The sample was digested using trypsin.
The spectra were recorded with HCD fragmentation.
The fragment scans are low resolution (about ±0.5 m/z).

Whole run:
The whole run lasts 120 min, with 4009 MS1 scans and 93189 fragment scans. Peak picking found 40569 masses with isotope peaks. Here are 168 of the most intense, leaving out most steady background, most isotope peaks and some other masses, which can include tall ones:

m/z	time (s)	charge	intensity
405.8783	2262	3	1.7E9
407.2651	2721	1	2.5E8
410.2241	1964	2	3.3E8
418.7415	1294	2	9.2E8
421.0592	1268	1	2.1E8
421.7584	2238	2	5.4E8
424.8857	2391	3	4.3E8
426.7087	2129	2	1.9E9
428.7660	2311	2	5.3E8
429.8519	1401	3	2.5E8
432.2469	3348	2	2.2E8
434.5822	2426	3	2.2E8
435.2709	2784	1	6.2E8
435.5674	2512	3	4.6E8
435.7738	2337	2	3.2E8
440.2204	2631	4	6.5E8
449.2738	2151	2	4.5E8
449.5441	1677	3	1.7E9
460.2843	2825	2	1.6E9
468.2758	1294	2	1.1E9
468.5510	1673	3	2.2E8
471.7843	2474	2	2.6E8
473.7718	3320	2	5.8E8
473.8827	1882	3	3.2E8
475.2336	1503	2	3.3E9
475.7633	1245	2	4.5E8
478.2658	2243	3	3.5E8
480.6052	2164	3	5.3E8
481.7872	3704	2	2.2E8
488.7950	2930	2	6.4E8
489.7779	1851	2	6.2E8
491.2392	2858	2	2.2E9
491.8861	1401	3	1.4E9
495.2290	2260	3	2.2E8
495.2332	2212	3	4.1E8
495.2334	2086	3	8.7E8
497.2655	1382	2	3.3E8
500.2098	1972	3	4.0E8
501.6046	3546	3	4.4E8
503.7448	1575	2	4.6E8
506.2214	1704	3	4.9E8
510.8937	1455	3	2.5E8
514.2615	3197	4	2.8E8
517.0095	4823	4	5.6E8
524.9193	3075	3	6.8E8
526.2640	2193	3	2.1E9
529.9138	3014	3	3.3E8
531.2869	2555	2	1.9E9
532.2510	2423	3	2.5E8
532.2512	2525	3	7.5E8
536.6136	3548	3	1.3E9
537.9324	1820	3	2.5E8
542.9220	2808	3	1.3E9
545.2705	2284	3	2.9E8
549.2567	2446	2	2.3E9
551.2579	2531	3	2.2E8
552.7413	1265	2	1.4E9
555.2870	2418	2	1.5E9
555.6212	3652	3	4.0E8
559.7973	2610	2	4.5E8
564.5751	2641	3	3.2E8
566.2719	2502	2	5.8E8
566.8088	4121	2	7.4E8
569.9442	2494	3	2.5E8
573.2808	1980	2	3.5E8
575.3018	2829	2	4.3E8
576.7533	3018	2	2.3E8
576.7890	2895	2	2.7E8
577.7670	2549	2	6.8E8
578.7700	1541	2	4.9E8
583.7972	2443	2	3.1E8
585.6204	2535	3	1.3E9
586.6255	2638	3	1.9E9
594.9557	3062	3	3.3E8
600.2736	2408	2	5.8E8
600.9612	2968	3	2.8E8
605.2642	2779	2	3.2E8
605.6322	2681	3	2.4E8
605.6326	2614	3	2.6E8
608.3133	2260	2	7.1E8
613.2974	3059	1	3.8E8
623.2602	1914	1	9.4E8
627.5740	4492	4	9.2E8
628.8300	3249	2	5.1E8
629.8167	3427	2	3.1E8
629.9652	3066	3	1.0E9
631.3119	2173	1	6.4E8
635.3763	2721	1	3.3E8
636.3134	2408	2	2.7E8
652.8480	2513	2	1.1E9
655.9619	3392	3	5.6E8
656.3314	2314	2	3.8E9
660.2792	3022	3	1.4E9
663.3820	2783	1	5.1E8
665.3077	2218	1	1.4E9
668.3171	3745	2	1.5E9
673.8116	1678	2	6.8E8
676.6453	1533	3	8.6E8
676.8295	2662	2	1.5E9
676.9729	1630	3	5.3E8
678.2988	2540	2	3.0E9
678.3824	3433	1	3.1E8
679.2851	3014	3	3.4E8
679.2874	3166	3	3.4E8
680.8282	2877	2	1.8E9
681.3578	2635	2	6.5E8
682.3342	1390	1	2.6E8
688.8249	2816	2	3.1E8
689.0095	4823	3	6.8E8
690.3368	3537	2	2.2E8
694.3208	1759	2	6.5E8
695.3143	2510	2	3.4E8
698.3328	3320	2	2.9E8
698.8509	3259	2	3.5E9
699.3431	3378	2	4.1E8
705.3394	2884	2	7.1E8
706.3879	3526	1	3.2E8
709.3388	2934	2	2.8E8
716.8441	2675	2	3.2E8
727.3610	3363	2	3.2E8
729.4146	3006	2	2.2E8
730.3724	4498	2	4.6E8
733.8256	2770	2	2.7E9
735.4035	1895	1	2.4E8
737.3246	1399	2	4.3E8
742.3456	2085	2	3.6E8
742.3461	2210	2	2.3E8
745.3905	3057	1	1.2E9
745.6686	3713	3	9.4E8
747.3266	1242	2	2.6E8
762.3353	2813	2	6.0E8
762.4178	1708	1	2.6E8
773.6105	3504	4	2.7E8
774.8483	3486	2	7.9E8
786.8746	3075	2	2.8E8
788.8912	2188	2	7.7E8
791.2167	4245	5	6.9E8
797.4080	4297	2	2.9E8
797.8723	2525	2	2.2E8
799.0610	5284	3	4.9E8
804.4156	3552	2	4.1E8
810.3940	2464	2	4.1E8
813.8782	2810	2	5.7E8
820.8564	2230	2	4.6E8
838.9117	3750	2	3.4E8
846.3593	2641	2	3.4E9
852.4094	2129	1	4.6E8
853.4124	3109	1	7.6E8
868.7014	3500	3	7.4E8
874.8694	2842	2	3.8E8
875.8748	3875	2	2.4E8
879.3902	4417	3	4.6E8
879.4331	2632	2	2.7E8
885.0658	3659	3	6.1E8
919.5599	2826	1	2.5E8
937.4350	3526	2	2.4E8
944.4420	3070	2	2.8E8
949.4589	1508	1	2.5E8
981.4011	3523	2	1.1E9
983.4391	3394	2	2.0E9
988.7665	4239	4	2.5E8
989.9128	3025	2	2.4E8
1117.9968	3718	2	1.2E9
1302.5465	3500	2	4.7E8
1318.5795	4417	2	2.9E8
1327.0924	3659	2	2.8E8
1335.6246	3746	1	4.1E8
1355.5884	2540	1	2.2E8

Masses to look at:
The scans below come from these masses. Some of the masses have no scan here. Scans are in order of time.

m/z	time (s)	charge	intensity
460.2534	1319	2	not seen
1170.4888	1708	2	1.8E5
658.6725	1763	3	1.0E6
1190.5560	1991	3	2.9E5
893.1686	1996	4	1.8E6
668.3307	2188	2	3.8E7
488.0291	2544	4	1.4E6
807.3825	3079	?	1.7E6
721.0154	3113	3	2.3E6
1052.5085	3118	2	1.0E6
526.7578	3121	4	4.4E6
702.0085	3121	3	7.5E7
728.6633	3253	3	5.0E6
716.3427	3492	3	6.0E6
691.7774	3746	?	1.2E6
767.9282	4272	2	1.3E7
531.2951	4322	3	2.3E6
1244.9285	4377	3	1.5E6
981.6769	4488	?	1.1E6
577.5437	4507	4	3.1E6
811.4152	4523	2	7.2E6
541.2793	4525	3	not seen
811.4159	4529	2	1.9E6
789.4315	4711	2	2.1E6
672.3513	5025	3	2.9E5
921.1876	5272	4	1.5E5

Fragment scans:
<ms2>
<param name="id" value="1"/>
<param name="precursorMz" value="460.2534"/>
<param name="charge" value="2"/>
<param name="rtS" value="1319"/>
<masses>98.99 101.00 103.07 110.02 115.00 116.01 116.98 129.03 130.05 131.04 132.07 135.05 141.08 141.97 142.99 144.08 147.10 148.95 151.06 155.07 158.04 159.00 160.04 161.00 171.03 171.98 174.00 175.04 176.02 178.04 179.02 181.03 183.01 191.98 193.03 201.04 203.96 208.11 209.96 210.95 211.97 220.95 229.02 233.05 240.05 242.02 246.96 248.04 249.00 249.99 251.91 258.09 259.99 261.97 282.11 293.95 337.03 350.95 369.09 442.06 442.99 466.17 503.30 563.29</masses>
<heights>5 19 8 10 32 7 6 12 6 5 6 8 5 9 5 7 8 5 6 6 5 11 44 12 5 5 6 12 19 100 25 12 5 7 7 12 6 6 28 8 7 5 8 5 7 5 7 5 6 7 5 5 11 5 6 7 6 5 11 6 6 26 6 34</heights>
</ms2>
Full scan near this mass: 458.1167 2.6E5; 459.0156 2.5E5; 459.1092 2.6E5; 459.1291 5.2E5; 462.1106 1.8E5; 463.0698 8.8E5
Assignment: VEQPPPPR
Confidence: medium, 80%
Other contenders: something unlisted [very low, 20%]
Assignments: 158.04 y1-NH3 | 175.04 y1 | 201.04 a2 | 229.02 b2 | 369.09 y3 | 466.17 y4 | 563.29 y5

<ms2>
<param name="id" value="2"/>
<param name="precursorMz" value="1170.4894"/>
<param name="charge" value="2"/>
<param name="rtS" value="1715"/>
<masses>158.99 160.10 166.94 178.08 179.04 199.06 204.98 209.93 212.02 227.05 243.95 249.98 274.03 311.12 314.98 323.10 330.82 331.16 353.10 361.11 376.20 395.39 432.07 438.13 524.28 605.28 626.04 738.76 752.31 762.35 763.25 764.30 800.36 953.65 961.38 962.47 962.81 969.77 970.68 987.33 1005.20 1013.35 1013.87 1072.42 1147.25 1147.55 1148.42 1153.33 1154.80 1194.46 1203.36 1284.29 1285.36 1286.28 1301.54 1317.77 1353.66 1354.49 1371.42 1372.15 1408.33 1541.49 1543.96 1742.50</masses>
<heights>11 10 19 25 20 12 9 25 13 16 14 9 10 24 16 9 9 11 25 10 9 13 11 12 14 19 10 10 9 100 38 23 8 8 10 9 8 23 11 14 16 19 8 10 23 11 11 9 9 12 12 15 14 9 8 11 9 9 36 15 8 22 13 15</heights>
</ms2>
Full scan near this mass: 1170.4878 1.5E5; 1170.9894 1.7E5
Assignment: NEASPVNSGISHC(cam)C(cam)NSSYSNR
Confidence: high, 99%
Assignments: 227.05 b2-NH3 | 243.95 b2 | 314.98 b3 | 376.20 y3 | 626.04 y5 | 762.35 y13-H2O^2 | 969.77 y17^2 | 987.33 y8 | 1013.35 y18^2 | 1147.25 y9 | 1284.29 y10 | 1285.36 y10 iso1 | 1353.66 b13 | 1371.42 y11 | 1541.49 y13 | 1742.50 y15

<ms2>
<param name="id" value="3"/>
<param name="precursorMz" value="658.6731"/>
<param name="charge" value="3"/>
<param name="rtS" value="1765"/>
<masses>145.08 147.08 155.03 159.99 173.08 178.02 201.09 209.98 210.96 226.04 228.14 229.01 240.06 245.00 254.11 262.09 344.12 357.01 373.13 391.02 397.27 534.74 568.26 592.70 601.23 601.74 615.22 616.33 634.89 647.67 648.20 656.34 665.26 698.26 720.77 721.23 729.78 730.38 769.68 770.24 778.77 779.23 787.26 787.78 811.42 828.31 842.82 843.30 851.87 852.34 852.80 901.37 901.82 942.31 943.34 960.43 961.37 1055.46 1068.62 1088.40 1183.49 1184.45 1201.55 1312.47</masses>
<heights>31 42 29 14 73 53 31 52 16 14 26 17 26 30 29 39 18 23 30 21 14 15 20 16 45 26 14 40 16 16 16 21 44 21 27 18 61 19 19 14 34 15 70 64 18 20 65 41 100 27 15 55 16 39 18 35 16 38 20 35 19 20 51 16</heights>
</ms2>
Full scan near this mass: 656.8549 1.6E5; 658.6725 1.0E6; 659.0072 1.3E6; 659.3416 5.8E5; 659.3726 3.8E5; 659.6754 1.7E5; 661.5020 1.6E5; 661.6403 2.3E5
Assignment: no reliable match

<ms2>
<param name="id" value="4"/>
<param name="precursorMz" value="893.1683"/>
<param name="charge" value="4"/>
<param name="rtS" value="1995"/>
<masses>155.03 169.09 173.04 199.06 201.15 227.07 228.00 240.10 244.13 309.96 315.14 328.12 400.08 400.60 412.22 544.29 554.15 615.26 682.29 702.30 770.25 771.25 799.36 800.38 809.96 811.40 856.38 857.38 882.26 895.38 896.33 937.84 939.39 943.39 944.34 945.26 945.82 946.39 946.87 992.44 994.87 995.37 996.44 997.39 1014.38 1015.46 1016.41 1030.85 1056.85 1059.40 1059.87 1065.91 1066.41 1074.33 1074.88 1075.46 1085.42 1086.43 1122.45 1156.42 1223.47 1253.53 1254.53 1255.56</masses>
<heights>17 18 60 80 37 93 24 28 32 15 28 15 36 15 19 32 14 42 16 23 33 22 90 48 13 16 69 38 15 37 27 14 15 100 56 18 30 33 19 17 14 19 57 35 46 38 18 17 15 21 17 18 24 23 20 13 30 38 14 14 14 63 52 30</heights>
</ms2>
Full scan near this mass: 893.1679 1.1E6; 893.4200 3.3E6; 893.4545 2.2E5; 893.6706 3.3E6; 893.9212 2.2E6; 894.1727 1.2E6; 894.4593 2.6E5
Assignment: AEPEPTEGAEGKPEPPKDAEQEPAAASGPSAGGDAPK
Confidence: high, 99%
Assignments: 173.04 a2 | 201.15 b2 | 227.07 y2-NH3 | 244.13 y2 | 315.14 y3 | 412.22 y4-H2O | 544.29 y6 | 615.26 y7 | 702.30 y8 | 799.36 y9 | 800.38 y9 iso1 | 811.40 b8 or y18-H2O^2 | 856.38 y10 | 857.38 y10 iso1 | 882.26 b9 | 943.39 y11 | 944.34 y11 iso1 | 1014.38 y12 | 1015.46 y12 iso1 | 1030.85 b20^2 | 1074.88 y23^2 | 1085.42 y13 or b21-H2O^2 | 1156.42 y14 | 1253.53 y15 | 1254.53 y15 iso1

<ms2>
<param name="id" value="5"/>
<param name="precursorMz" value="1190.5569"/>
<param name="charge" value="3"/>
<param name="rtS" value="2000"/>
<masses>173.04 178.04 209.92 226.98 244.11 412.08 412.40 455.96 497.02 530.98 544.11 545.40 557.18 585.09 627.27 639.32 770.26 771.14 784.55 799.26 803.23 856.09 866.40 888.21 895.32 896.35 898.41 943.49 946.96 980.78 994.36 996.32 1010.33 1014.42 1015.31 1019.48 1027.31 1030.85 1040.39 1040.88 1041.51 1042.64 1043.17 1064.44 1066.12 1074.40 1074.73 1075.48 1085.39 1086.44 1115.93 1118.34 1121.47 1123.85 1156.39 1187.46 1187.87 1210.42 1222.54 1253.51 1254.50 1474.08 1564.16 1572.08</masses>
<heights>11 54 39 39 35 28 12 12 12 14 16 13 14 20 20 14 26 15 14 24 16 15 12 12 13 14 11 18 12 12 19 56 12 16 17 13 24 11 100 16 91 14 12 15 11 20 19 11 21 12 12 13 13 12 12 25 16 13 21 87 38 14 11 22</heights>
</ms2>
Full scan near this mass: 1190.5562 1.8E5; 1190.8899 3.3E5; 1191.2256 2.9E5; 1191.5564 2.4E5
Same neutral mass as scan 4, in a different charge state and at about the same time. Recurring here: scan 4's y2, y6, y9, y11, y12, y14, y15 and y23^2.
Assignment: AEPEPTEGAEGKPEPPKDAEQEPAAASGPSAGGDAPK
Confidence: fairly high, 90%
Assignments: 173.04 a2 | 226.98 y2-NH3 | 244.11 y2 | 544.11 y6 | 627.27 y15^2 | 799.26 y9 | 856.09 y19^2 | 943.49 y11 | 1014.42 y12 | 1030.85 b20^2 | 1040.39 a11 | 1074.40 y23^2 | 1085.39 y13 or b21-H2O^2 | 1123.85 y35^3 | 1156.39 y14 | 1187.46 y25^2 | 1253.51 y15 | 1254.50 y15 iso1 | 1572.08 y33^2

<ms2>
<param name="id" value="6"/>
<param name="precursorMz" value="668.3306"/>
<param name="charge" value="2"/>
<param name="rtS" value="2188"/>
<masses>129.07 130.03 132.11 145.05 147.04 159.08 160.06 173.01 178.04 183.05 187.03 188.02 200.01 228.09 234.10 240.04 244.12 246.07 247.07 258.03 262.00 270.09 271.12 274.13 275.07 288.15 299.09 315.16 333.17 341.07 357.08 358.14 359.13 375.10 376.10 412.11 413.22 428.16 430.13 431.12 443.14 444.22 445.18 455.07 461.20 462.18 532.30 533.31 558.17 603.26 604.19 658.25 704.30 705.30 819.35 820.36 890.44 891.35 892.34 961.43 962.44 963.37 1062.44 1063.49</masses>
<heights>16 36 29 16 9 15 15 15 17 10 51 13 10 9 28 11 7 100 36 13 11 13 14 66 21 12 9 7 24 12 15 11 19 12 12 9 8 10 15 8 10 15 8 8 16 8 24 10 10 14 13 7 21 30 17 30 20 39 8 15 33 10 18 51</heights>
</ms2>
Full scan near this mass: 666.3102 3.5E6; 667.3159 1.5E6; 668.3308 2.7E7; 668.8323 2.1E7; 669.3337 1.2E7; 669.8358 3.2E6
Assignment: SWTAADTAAQVSK
Confidence: high, 99%
Assignments: 129.07 y1-H2O | 130.03 y1-NH3 | 147.04 y1 | 159.08 Imm-W | 234.10 y2 | 246.07 a2 | 274.13 b2 | 315.16 y3-H2O | 333.17 y3 | 357.08 b3-H2O | 375.10 b3 | 428.16 b4-H2O | 444.22 y4-NH3 | 461.20 y4 | 532.30 y5 | 533.31 y5 iso1 | 603.26 y6 | 704.30 y7 | 705.30 a7 | 819.35 y8 | 890.44 y9 | 961.43 y10 | 1062.44 y11

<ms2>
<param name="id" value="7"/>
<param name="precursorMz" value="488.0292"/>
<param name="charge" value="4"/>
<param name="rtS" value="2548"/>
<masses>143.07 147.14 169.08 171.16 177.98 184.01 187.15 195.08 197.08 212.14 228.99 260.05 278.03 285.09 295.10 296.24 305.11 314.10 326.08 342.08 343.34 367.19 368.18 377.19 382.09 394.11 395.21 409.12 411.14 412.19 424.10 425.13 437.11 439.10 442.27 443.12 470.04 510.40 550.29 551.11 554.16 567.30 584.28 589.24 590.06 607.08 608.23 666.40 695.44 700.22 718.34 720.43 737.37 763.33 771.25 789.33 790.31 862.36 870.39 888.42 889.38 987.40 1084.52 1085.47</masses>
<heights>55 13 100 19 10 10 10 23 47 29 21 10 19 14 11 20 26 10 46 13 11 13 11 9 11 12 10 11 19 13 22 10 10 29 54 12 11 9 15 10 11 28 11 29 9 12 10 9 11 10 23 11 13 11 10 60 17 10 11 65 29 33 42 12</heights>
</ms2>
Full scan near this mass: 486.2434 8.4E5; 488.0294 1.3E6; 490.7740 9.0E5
Assignment: GLKPNNLKPVVAEFHGTK
Confidence: high, 99%
Assignments: 143.07 a2 | 147.14 y1 | 171.16 b2 | 295.10 y5^2 | 305.11 y3 | 442.27 y4 | 443.12 y4 iso1 | 589.24 y5 | 590.06 y5 iso1 | 607.08 y11^2 | 718.34 y6 | 720.43 y13^2 or b7-NH3 | 737.37 b7 | 789.33 y7 | 790.31 y7 iso1 | 870.39 y8-H2O | 888.42 y8 | 889.38 y8 iso1 | 987.40 y9 | 1084.52 y10 | 1085.47 y10 iso1

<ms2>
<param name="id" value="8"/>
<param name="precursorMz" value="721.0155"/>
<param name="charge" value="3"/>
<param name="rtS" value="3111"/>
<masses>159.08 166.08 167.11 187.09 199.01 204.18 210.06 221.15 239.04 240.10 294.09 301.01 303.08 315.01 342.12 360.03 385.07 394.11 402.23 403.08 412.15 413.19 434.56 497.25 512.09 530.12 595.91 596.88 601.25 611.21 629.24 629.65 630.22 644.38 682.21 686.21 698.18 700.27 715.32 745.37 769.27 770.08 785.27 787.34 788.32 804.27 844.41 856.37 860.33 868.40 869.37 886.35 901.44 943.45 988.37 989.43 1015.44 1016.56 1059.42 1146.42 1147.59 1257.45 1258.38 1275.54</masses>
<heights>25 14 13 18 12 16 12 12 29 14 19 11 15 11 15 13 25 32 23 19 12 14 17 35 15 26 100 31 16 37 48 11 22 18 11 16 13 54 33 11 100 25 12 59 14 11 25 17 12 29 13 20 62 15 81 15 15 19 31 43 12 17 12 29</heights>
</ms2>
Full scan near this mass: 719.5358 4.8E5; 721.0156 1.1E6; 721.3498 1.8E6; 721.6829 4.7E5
Assignment: HTFSGVASVESASGEAFH(cam)VGK
Confidence: medium, 70%
Other contenders: something unlisted [very low, 30%]
Assignments: 187.09 y2-NH3 | 204.18 y2 | 239.04 b2 | 303.08 y3 | 315.01 b6^2 | 394.11 b8^2 | 497.25 y4 | 530.12 b5 | 601.25 a6 | 611.21 b6-H2O | 629.24 b6 | 644.38 y5 | 682.21 b7-H2O | 700.27 b7 | 715.32 y6 | 769.27 b8-H2O | 770.08 b8-H2O iso1 | 787.34 b8 | 788.32 b8 iso1 | 844.41 y7 | 868.40 b9-H2O | 869.37 b9-H2O iso1 | 886.35 b9 | 901.44 y8 | 988.37 y9 | 989.43 y9 iso1 | 1015.44 b10 | 1059.42 y10 | 1146.42 y11 | 1147.59 y11 iso1 | 1275.54 y12

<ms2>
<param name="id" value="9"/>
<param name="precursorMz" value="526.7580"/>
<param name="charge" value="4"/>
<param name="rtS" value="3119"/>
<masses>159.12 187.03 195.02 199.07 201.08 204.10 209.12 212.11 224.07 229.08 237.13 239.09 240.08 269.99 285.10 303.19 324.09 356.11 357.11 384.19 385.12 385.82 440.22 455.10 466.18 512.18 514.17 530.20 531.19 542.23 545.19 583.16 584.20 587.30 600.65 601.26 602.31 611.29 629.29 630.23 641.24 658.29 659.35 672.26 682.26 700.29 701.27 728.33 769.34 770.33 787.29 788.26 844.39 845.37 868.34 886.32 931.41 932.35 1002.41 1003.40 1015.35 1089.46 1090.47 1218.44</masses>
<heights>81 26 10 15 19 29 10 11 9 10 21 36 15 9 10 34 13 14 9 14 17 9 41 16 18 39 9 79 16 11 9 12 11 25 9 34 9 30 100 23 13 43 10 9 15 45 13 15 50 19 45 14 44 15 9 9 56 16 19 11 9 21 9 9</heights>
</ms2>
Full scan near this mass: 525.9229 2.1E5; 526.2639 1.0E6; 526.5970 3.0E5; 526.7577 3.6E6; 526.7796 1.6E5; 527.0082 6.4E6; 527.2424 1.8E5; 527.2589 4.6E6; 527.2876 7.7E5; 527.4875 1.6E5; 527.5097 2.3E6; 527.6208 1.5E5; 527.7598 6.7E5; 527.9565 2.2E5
Assignment: HTFSGVASVESASGEAFHVGK
Confidence: high, 99%
Assignments: 187.03 y2-NH3 | 204.10 y2 | 237.13 b4^2 | 239.09 b2 | 303.19 y3 | 440.22 y4 | 455.10 b4-H2O | 466.18 y9^2 | 512.18 b5-H2O | 530.20 b5 | 531.19 b5 iso1 | 545.19 y11^2 | 587.30 y5 | 611.29 b6-H2O | 629.29 b6 | 630.23 b6 iso1 | 658.29 y6 | 672.26 a7 | 682.26 b7-H2O | 700.29 b7 | 701.27 b7 iso1 | 769.34 b8-H2O or y7-H2O | 787.29 b8 or y7 | 844.39 y8 | 845.37 y8 iso1 | 868.34 b9-H2O | 886.32 b9 | 931.41 y9 | 932.35 y9 iso1 | 1002.41 y10 | 1003.40 y10 iso1 | 1015.35 b10 | 1089.46 y11 | 1090.47 y11 iso1 | 1218.44 y12

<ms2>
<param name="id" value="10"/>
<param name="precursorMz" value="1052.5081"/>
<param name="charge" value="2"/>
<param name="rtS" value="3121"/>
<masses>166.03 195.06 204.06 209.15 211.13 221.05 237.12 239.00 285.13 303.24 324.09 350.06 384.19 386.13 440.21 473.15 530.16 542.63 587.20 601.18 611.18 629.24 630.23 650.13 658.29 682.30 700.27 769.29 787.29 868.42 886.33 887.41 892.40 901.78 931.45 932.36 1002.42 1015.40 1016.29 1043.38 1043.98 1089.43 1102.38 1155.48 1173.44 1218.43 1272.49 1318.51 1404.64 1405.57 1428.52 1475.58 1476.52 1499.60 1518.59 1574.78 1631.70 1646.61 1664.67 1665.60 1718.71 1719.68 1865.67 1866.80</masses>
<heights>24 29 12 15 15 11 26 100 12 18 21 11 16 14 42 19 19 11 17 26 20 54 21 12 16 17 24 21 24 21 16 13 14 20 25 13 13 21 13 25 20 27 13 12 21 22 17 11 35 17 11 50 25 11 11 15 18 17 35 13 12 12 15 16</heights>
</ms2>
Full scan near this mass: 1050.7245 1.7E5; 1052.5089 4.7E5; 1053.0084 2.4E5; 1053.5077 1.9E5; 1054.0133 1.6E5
Same neutral mass as scan 9, at another charge and at about the same time. The peaks in common include scan 9's y3, y4, y5, y6, y9, y10, y11 and y12.
Assignment: HTFSGVASVESASGEAFHVGK
Confidence: high, 99%
Assignments: 204.06 y2 | 211.13 a2 | 221.05 b2-H2O | 239.00 b2 | 285.13 y3-H2O | 303.24 y3 | 386.13 b3 | 440.21 y4 | 473.15 b4 | 530.16 b5 | 587.20 y5 | 611.18 b6-H2O | 629.24 b6 | 630.23 b6 iso1 | 658.29 y6 | 682.30 b7-H2O | 700.27 b7 | 769.29 b8-H2O or y7-H2O | 787.29 y7 or b8 | 868.42 b9-H2O | 886.33 b9 | 931.45 y9 | 932.36 y9 iso1 | 1002.42 y10 | 1015.40 b10 | 1016.29 b10 iso1 | 1043.38 precursor-H2O^2 | 1089.43 y11 | 1102.38 b11 | 1155.48 b12-H2O | 1173.44 b12 | 1218.43 y12 | 1404.64 y14 | 1405.57 y14 iso1 | 1428.52 b15-H2O | 1475.58 y15 | 1476.52 y15 iso1 | 1499.60 b16-H2O | 1574.78 y16 | 1631.70 y17 | 1646.61 b17-H2O | 1664.67 b17 | 1665.60 b17 iso1 | 1718.71 y18 | 1719.68 y18 iso1 | 1865.67 y19 | 1866.80 y19 iso1

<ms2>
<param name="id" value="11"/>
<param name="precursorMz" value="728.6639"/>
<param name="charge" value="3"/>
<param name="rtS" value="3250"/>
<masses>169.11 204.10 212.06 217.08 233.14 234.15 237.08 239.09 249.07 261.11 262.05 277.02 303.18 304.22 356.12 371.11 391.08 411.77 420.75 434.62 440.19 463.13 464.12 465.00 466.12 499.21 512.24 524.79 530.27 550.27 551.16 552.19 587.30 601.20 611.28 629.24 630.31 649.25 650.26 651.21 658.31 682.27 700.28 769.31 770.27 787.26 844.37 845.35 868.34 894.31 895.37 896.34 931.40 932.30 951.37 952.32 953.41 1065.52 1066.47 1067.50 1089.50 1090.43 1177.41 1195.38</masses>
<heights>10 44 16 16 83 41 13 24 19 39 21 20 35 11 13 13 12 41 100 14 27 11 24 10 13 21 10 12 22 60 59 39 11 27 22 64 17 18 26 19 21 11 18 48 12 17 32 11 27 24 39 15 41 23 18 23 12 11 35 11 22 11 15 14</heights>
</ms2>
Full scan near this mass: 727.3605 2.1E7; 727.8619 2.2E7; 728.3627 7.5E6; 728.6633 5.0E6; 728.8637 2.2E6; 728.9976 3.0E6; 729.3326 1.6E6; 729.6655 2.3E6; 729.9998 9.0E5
Assignment: no reliable match

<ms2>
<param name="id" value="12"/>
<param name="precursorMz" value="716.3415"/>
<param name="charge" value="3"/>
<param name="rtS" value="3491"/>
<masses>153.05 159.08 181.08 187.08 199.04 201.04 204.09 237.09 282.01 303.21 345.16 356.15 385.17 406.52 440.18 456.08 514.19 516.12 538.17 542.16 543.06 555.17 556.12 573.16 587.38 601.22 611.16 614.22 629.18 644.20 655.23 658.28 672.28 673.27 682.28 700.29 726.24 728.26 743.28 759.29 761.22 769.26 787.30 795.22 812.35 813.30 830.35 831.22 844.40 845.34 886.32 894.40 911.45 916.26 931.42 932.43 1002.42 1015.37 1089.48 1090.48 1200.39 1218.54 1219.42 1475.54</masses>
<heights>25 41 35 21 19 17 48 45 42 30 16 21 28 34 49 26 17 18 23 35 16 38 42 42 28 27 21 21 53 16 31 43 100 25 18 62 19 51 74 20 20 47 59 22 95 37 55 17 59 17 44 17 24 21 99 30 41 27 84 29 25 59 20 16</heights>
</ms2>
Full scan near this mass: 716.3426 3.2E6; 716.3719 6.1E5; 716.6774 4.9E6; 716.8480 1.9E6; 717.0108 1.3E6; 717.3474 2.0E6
Against scan 9, this peptide measures about 43.00 Da heavier. Shared peaks include that scan's y4, y5, y6, y8, y9, y10, y11 and y12. Moved by the same mass: scan 9's b2 to 282.01, b6 to 672.28, b7 to 743.28.
Assignment: (carb)-HTFSGVASVESASGEAFHVGK
Confidence: fairly high, 85%
Other contenders: something unlisted [very low, 15%]
Assignments: 153.05 a1 | 181.08 b1 | 187.08 y2-NH3 | 204.09 y2 | 282.01 b2 | 303.21 y3 | 440.18 y4 | 516.12 b4 | 555.17 b5-H2O | 573.16 b5 or b11^2 | 587.38 y5 | 601.22 y12-NH3^2 or y12-H2O^2 | 658.28 y6 | 672.28 b6 | 673.27 b6 iso1 | 726.24 b7-NH3 | 743.28 b7 | 787.30 y7 | 812.35 b8-H2O | 813.30 b8-H2O iso1 | 830.35 b8 | 831.22 b8 iso1 | 844.40 y8 | 845.34 y8 iso1 | 911.45 b9-H2O | 931.42 y9 | 932.43 y9 iso1 | 1002.42 y10 | 1089.48 y11 | 1090.48 y11 iso1 | 1218.54 y12 | 1219.42 y12 iso1 | 1475.54 y15

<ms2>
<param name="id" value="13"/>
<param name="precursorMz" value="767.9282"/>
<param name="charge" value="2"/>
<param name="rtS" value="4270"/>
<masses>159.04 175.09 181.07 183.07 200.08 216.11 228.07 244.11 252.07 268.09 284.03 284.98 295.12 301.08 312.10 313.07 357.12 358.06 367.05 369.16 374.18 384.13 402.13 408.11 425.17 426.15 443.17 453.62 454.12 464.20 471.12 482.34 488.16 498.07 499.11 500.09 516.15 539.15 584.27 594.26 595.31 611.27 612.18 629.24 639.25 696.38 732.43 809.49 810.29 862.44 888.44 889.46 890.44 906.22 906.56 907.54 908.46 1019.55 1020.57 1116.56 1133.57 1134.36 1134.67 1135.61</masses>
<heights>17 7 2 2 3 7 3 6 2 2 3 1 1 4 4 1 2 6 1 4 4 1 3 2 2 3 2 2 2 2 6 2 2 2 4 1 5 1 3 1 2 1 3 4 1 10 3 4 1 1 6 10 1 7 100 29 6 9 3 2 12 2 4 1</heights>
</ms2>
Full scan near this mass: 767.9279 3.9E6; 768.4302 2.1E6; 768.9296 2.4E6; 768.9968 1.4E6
Assignment: SAGWNIPIGTLLHR
Confidence: low, 50%
Other contenders: SAGWNIPIGTLIHR [low, 50%]
Assignments, assuming the first: 175.09 y1 | 216.11 b3 | 312.10 y2 | 374.18 a4 | 402.13 b4 | 425.17 y3 | 498.07 b5-H2O | 499.11 b5-NH3 | 500.09 b5-NH3 iso1 | 516.15 b5 | 612.18 b6-NH3 | 629.24 b6 | 696.38 y6 | 809.49 y7 | 810.29 y7 iso1 | 888.44 y8-H2O | 889.46 y8-NH3 | 890.44 y8-NH3 iso1 | 906.56 y8 | 907.54 y8 iso1 | 1019.55 y9 | 1020.57 y9 iso1 | 1116.56 y10-NH3 | 1133.57 y10

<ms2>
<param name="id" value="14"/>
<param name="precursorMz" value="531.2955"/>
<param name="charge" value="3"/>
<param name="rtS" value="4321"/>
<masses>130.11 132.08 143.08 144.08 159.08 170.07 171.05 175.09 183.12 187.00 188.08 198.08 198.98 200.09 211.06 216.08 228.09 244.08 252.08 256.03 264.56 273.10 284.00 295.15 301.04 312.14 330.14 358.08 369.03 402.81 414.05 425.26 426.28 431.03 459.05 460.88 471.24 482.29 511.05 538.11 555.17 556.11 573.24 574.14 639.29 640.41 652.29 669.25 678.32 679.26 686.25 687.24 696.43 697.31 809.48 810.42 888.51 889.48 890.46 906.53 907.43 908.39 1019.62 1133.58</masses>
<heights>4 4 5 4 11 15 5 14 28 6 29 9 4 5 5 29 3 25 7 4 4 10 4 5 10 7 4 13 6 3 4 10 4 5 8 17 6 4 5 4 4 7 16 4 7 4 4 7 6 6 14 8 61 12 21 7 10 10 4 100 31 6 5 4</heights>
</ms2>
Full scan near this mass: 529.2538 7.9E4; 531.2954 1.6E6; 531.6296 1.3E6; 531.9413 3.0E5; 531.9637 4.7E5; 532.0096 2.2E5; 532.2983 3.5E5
Assignment: (cam)-SAGWNIPIGTLLHR
Confidence: very low, 35%
Other contenders: (cam)-SAGWNIPIGTLIHR [very low, 35%]; something unlisted [very low, 30%]
Assignments, assuming the first: 159.08 Imm-W | 175.09 y1 | 188.08 a2 | 198.08 b2-H2O | 216.08 b2 | 273.10 b3 | 295.15 y2-NH3 | 312.14 y2 | 425.26 y3 | 426.28 y3 iso1 | 555.17 b5-H2O | 573.24 b5 | 574.14 b5 iso1 | 639.29 y5 | 640.41 y5 iso1 | 669.25 b6-NH3 | 678.32 y6-H2O | 686.25 b6 | 687.24 b6 iso1 | 696.43 y6 | 697.31 y6 iso1 | 809.48 y7 | 810.42 y7 iso1 | 888.51 y8-H2O | 906.53 y8 | 907.43 y8 iso1 | 1019.62 y9 | 1133.58 y10

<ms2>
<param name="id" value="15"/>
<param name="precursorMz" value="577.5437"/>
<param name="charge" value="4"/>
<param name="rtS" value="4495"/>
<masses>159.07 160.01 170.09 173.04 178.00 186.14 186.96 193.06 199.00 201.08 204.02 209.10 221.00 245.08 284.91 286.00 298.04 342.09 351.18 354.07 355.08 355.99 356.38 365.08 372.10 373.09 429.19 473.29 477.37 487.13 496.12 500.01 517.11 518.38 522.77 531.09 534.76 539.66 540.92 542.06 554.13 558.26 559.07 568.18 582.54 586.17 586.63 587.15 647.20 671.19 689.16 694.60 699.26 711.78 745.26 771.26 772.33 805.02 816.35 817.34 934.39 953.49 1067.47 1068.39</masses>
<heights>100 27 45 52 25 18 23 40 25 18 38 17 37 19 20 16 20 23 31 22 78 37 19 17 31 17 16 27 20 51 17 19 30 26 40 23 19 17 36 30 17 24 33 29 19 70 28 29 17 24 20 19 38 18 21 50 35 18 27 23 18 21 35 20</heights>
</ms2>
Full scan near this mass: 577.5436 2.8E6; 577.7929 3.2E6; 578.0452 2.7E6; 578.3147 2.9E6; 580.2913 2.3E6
Assignment: GGKEDVIWELLNHAQEHFGK
Confidence: high, 99%
Assignments: 159.07 Imm-W | 204.02 y2 | 351.18 y3 | 354.07 b4-H2O | 355.08 b4-NH3 | 372.10 b4 | 477.37 y8^2 | 487.13 b5 | 568.18 b6-H2O | 586.17 b6 | 699.26 b7 | 711.78 y12^2 | 745.26 y6 | 805.02 y13^2 | 816.35 y7 | 953.49 y8 | 1067.47 y9 | 1068.39 y9 iso1

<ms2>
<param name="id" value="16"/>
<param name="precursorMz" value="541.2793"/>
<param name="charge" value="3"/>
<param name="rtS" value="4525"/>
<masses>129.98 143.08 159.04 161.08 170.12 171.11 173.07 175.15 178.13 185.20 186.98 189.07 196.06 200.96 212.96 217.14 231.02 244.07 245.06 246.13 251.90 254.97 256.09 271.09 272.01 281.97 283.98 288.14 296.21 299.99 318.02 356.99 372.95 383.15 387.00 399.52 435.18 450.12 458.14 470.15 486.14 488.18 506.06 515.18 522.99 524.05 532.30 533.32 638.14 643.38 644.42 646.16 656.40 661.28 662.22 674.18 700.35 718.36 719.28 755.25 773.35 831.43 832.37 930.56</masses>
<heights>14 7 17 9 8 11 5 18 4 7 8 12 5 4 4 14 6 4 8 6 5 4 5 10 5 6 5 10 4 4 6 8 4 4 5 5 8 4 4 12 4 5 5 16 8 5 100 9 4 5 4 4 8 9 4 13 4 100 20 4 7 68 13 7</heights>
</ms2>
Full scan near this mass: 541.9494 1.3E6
Assignment: TSTESWVLGEPFLR
Confidence: high, 99%
Assignments: 159.04 Imm-W | 161.08 a2 | 171.11 b2-H2O | 175.15 y1 | 189.07 b2 | 271.09 y2-NH3 | 288.14 y2 | 435.18 y3 | 488.18 b5-H2O | 515.18 y4-NH3 | 532.30 y4 | 533.32 y4 iso1 | 643.38 y5-H2O | 661.28 y5 | 662.22 y5 iso1 | 674.18 b6-H2O | 700.35 y6-H2O | 718.36 y6 | 719.28 y6 iso1 | 773.35 b7-H2O | 831.43 y7 | 832.37 y7 iso1 | 930.56 y8

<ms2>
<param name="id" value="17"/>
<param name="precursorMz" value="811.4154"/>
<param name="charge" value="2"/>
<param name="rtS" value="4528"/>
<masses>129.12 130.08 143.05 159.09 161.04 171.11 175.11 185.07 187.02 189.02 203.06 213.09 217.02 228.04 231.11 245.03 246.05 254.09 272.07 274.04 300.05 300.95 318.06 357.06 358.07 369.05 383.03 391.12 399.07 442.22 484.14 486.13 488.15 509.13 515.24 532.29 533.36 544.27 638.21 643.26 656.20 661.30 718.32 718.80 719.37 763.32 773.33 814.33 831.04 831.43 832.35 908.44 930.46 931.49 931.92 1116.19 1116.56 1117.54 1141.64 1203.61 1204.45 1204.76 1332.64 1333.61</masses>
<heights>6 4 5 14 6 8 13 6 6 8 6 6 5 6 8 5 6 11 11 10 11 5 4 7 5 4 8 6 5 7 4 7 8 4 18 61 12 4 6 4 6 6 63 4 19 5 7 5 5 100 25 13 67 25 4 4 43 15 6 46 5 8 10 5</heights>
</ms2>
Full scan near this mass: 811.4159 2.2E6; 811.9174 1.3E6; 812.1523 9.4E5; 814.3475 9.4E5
The same neutral mass as scan 16, at another charge and at about the same time. Recurring here: that scan's b2, y1, y4, y5, y6, y7 and y8.
Assignment: TSTESWVLGEPFLR
Confidence: high, 99%
Assignments: 159.09 Imm-W | 161.04 a2 | 171.11 b2-H2O | 175.11 y1 | 189.02 b2 | 272.07 b3-H2O | 391.12 a4 | 488.15 b5-H2O | 515.24 y4-NH3 | 532.29 y4 | 533.36 y4 iso1 | 643.26 y5-H2O | 661.30 y5 | 718.32 y6 | 763.32 a7 | 773.33 b7-H2O | 814.33 y7-NH3 | 831.43 y7 | 832.35 y7 iso1 | 930.46 y8 | 931.49 y8 iso1 | 1116.56 y9 | 1117.54 y9 iso1 | 1203.61 y10 | 1204.45 y10 iso1 | 1332.64 y11 | 1333.61 y11 iso1

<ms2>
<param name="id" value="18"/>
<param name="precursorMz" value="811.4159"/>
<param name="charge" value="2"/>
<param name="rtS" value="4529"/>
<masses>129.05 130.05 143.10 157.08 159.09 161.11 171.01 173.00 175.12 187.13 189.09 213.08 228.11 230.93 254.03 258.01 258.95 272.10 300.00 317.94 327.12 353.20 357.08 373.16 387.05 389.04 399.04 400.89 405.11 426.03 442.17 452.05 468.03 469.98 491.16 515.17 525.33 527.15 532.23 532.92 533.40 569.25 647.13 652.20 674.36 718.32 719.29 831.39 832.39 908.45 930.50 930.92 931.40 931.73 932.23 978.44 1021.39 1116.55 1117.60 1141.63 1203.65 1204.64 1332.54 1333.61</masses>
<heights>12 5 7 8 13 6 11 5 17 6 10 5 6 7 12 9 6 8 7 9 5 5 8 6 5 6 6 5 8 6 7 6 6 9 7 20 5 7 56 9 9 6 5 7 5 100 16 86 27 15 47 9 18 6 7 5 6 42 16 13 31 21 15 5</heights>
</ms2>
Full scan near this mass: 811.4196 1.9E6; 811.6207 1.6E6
Same precursor as scan 17 and at about the same time. Recurring here: scan 17's y1, y4, y6, y7, y8, y9, y10 and y11.
Assignment: TSTESWVLGEPFLR
Confidence: high, 99%
Assignments: 157.08 y1-H2O | 159.09 Imm-W | 161.11 a2 | 171.01 b2-H2O | 175.12 y1 | 189.09 b2 | 272.10 b3-H2O | 515.17 y4-NH3 | 532.23 y4 | 674.36 b6-H2O | 718.32 y6 | 719.29 y6 iso1 | 831.39 y7 | 832.39 y7 iso1 | 930.50 y8 | 1116.55 y9 | 1117.60 y9 iso1 | 1203.65 y10 | 1204.64 y10 iso1 | 1332.54 y11 | 1333.61 y11 iso1

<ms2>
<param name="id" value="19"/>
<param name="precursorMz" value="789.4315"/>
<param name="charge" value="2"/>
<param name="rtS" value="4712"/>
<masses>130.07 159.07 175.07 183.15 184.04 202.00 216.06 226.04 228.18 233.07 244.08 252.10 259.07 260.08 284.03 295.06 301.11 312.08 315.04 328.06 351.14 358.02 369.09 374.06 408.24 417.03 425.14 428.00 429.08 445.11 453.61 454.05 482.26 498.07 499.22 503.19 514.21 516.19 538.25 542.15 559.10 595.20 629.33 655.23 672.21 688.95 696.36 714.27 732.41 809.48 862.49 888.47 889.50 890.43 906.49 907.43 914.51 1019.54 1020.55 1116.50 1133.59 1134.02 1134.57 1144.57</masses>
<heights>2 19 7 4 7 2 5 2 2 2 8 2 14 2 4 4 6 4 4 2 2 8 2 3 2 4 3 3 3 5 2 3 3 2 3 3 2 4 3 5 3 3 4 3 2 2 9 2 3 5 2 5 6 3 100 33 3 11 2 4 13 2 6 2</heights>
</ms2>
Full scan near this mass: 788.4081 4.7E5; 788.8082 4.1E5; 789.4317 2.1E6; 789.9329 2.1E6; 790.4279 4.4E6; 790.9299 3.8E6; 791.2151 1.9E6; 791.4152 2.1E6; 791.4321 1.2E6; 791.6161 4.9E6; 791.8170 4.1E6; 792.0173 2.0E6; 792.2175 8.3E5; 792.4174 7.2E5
Assignment: (carb)-SAGWNIPIGTLLHR
Confidence: low, 45%
Other contenders: (carb)-SAGWNIPIGTLIHR [low, 45%]
Assignments, assuming the first: 159.07 Imm-W | 175.07 y1 | 184.04 b2-H2O | 202.00 b2 | 259.07 b3 | 295.06 y2-NH3 | 312.08 y2 | 425.14 y3 | 445.11 b4 | 538.25 y4 | 542.15 b5-NH3 | 559.10 b5 | 655.23 b6-NH3 | 672.21 b6 | 696.36 y6 | 809.48 y7 | 888.47 y8-H2O | 889.50 y8-NH3 | 890.43 y8-NH3 iso1 | 906.49 y8 | 907.43 y8 iso1 | 1019.54 y9 | 1020.55 y9 iso1 | 1116.50 y10-NH3 | 1133.59 y10

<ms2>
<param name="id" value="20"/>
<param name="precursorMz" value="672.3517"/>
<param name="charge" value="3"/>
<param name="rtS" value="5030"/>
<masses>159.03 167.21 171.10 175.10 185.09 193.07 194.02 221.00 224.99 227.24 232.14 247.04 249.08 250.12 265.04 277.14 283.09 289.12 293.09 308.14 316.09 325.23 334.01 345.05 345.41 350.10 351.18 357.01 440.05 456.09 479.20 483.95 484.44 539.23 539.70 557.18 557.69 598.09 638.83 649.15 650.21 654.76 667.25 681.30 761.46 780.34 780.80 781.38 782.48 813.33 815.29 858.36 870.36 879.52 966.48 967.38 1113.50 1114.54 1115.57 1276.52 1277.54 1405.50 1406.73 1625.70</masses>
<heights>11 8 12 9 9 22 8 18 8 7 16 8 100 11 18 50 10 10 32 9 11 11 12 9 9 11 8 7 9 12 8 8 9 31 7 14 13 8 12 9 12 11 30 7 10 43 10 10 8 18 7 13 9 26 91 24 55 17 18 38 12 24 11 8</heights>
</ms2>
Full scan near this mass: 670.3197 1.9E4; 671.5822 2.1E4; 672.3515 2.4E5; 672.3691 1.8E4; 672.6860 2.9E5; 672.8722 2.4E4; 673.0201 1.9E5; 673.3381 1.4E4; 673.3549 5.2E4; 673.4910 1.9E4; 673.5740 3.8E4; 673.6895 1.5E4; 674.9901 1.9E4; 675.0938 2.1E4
Assignment: LYLGYEYFSVIQH(cam)LGR
Confidence: fairly high, 90%
Assignments: 175.10 y1 | 232.14 y2 | 249.08 a2 | 277.14 b2 | 334.01 y5^2 | 345.05 y3 | 483.95 y8^2 | 539.23 y4 | 557.18 y9^2 | 638.83 y10^2 | 650.21 y5-NH3 | 667.25 y5 | 780.34 y6 | 813.33 y13^2 | 870.36 y14^2 | 879.52 y7 | 966.48 y8 | 967.38 y8 iso1 | 1113.50 y9 | 1114.54 y9 iso1 | 1276.52 y10 | 1277.54 y10 iso1 | 1405.50 y11 | 1625.70 y13

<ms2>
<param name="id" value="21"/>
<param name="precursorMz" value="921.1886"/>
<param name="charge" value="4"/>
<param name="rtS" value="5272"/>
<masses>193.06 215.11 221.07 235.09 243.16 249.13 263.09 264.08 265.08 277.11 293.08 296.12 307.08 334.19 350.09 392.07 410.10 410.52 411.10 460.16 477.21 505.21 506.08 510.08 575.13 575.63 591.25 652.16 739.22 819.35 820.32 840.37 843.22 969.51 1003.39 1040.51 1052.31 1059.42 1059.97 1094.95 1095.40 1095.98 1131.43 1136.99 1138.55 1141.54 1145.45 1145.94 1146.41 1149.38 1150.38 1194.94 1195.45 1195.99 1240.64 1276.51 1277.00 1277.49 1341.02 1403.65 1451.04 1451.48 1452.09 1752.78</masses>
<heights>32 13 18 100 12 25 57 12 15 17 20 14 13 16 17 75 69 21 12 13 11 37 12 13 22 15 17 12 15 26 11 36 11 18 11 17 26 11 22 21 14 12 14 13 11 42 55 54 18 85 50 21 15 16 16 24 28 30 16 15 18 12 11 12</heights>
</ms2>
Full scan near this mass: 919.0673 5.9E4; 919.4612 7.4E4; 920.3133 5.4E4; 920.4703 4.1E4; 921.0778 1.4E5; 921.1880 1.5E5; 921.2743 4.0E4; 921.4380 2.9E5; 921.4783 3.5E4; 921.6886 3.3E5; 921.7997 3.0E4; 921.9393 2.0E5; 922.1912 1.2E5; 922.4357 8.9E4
Assignment: DFELYLGYEYVTALQNLRESKPPDTSTDEC(cam)K
Confidence: high, 99%
Assignments: 235.09 a2 | 263.09 b2 | 307.08 y2 | 392.07 b3 | 477.21 a4 | 505.21 b4 | 506.08 b4 iso1 | 575.13 y10^2 | 652.16 y5 | 739.22 y6 | 840.37 y7 | 1003.39 y17^2 | 1052.31 y9 | 1059.42 y18^2 | 1094.95 y19^2 or b18^2 | 1131.43 y10-H2O | 1136.99 y20-NH3^2 or y20-H2O^2 | 1145.45 y20^2 | 1149.38 y10 | 1150.38 y10 iso1 | 1194.94 y21^2 | 1277.00 y22^2 | 1277.49 y11 | 1341.02 y23^2 | 1451.04 y25^2

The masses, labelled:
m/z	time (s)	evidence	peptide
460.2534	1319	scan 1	VEQPPPPR (uncertain)
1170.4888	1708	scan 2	NEASPVNSGISHC(cam)C(cam)NSSYSNR
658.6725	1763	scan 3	unknown
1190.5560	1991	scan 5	AEPEPTEGAEGKPEPPKDAEQEPAAASGPSAGGDAPK
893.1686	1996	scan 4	AEPEPTEGAEGKPEPPKDAEQEPAAASGPSAGGDAPK
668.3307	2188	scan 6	SWTAADTAAQVSK
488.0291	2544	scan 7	GLKPNNLKPVVAEFHGTK
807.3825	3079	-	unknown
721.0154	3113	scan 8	HTFSGVASVESASGEAFH(cam)VGK (uncertain)
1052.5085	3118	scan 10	HTFSGVASVESASGEAFHVGK
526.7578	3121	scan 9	HTFSGVASVESASGEAFHVGK
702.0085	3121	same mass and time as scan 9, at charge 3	HTFSGVASVESASGEAFHVGK
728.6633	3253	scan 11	unknown
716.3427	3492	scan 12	(carb)-HTFSGVASVESASGEAFHVGK
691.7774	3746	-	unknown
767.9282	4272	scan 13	SAGWNIPIGTLLHR (I or L uncertain)
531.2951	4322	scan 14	(cam)-SAGWNIPIGTLLHR (only a guess)
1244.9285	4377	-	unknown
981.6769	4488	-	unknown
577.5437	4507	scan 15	GGKEDVIWELLNHAQEHFGK
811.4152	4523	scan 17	TSTESWVLGEPFLR
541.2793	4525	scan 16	TSTESWVLGEPFLR
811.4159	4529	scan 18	TSTESWVLGEPFLR
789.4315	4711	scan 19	(carb)-SAGWNIPIGTLLHR (I or L uncertain)
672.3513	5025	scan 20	LYLGYEYFSVIQH(cam)LGR
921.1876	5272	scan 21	DFELYLGYEYVTALQNLRESKPPDTSTDEC(cam)K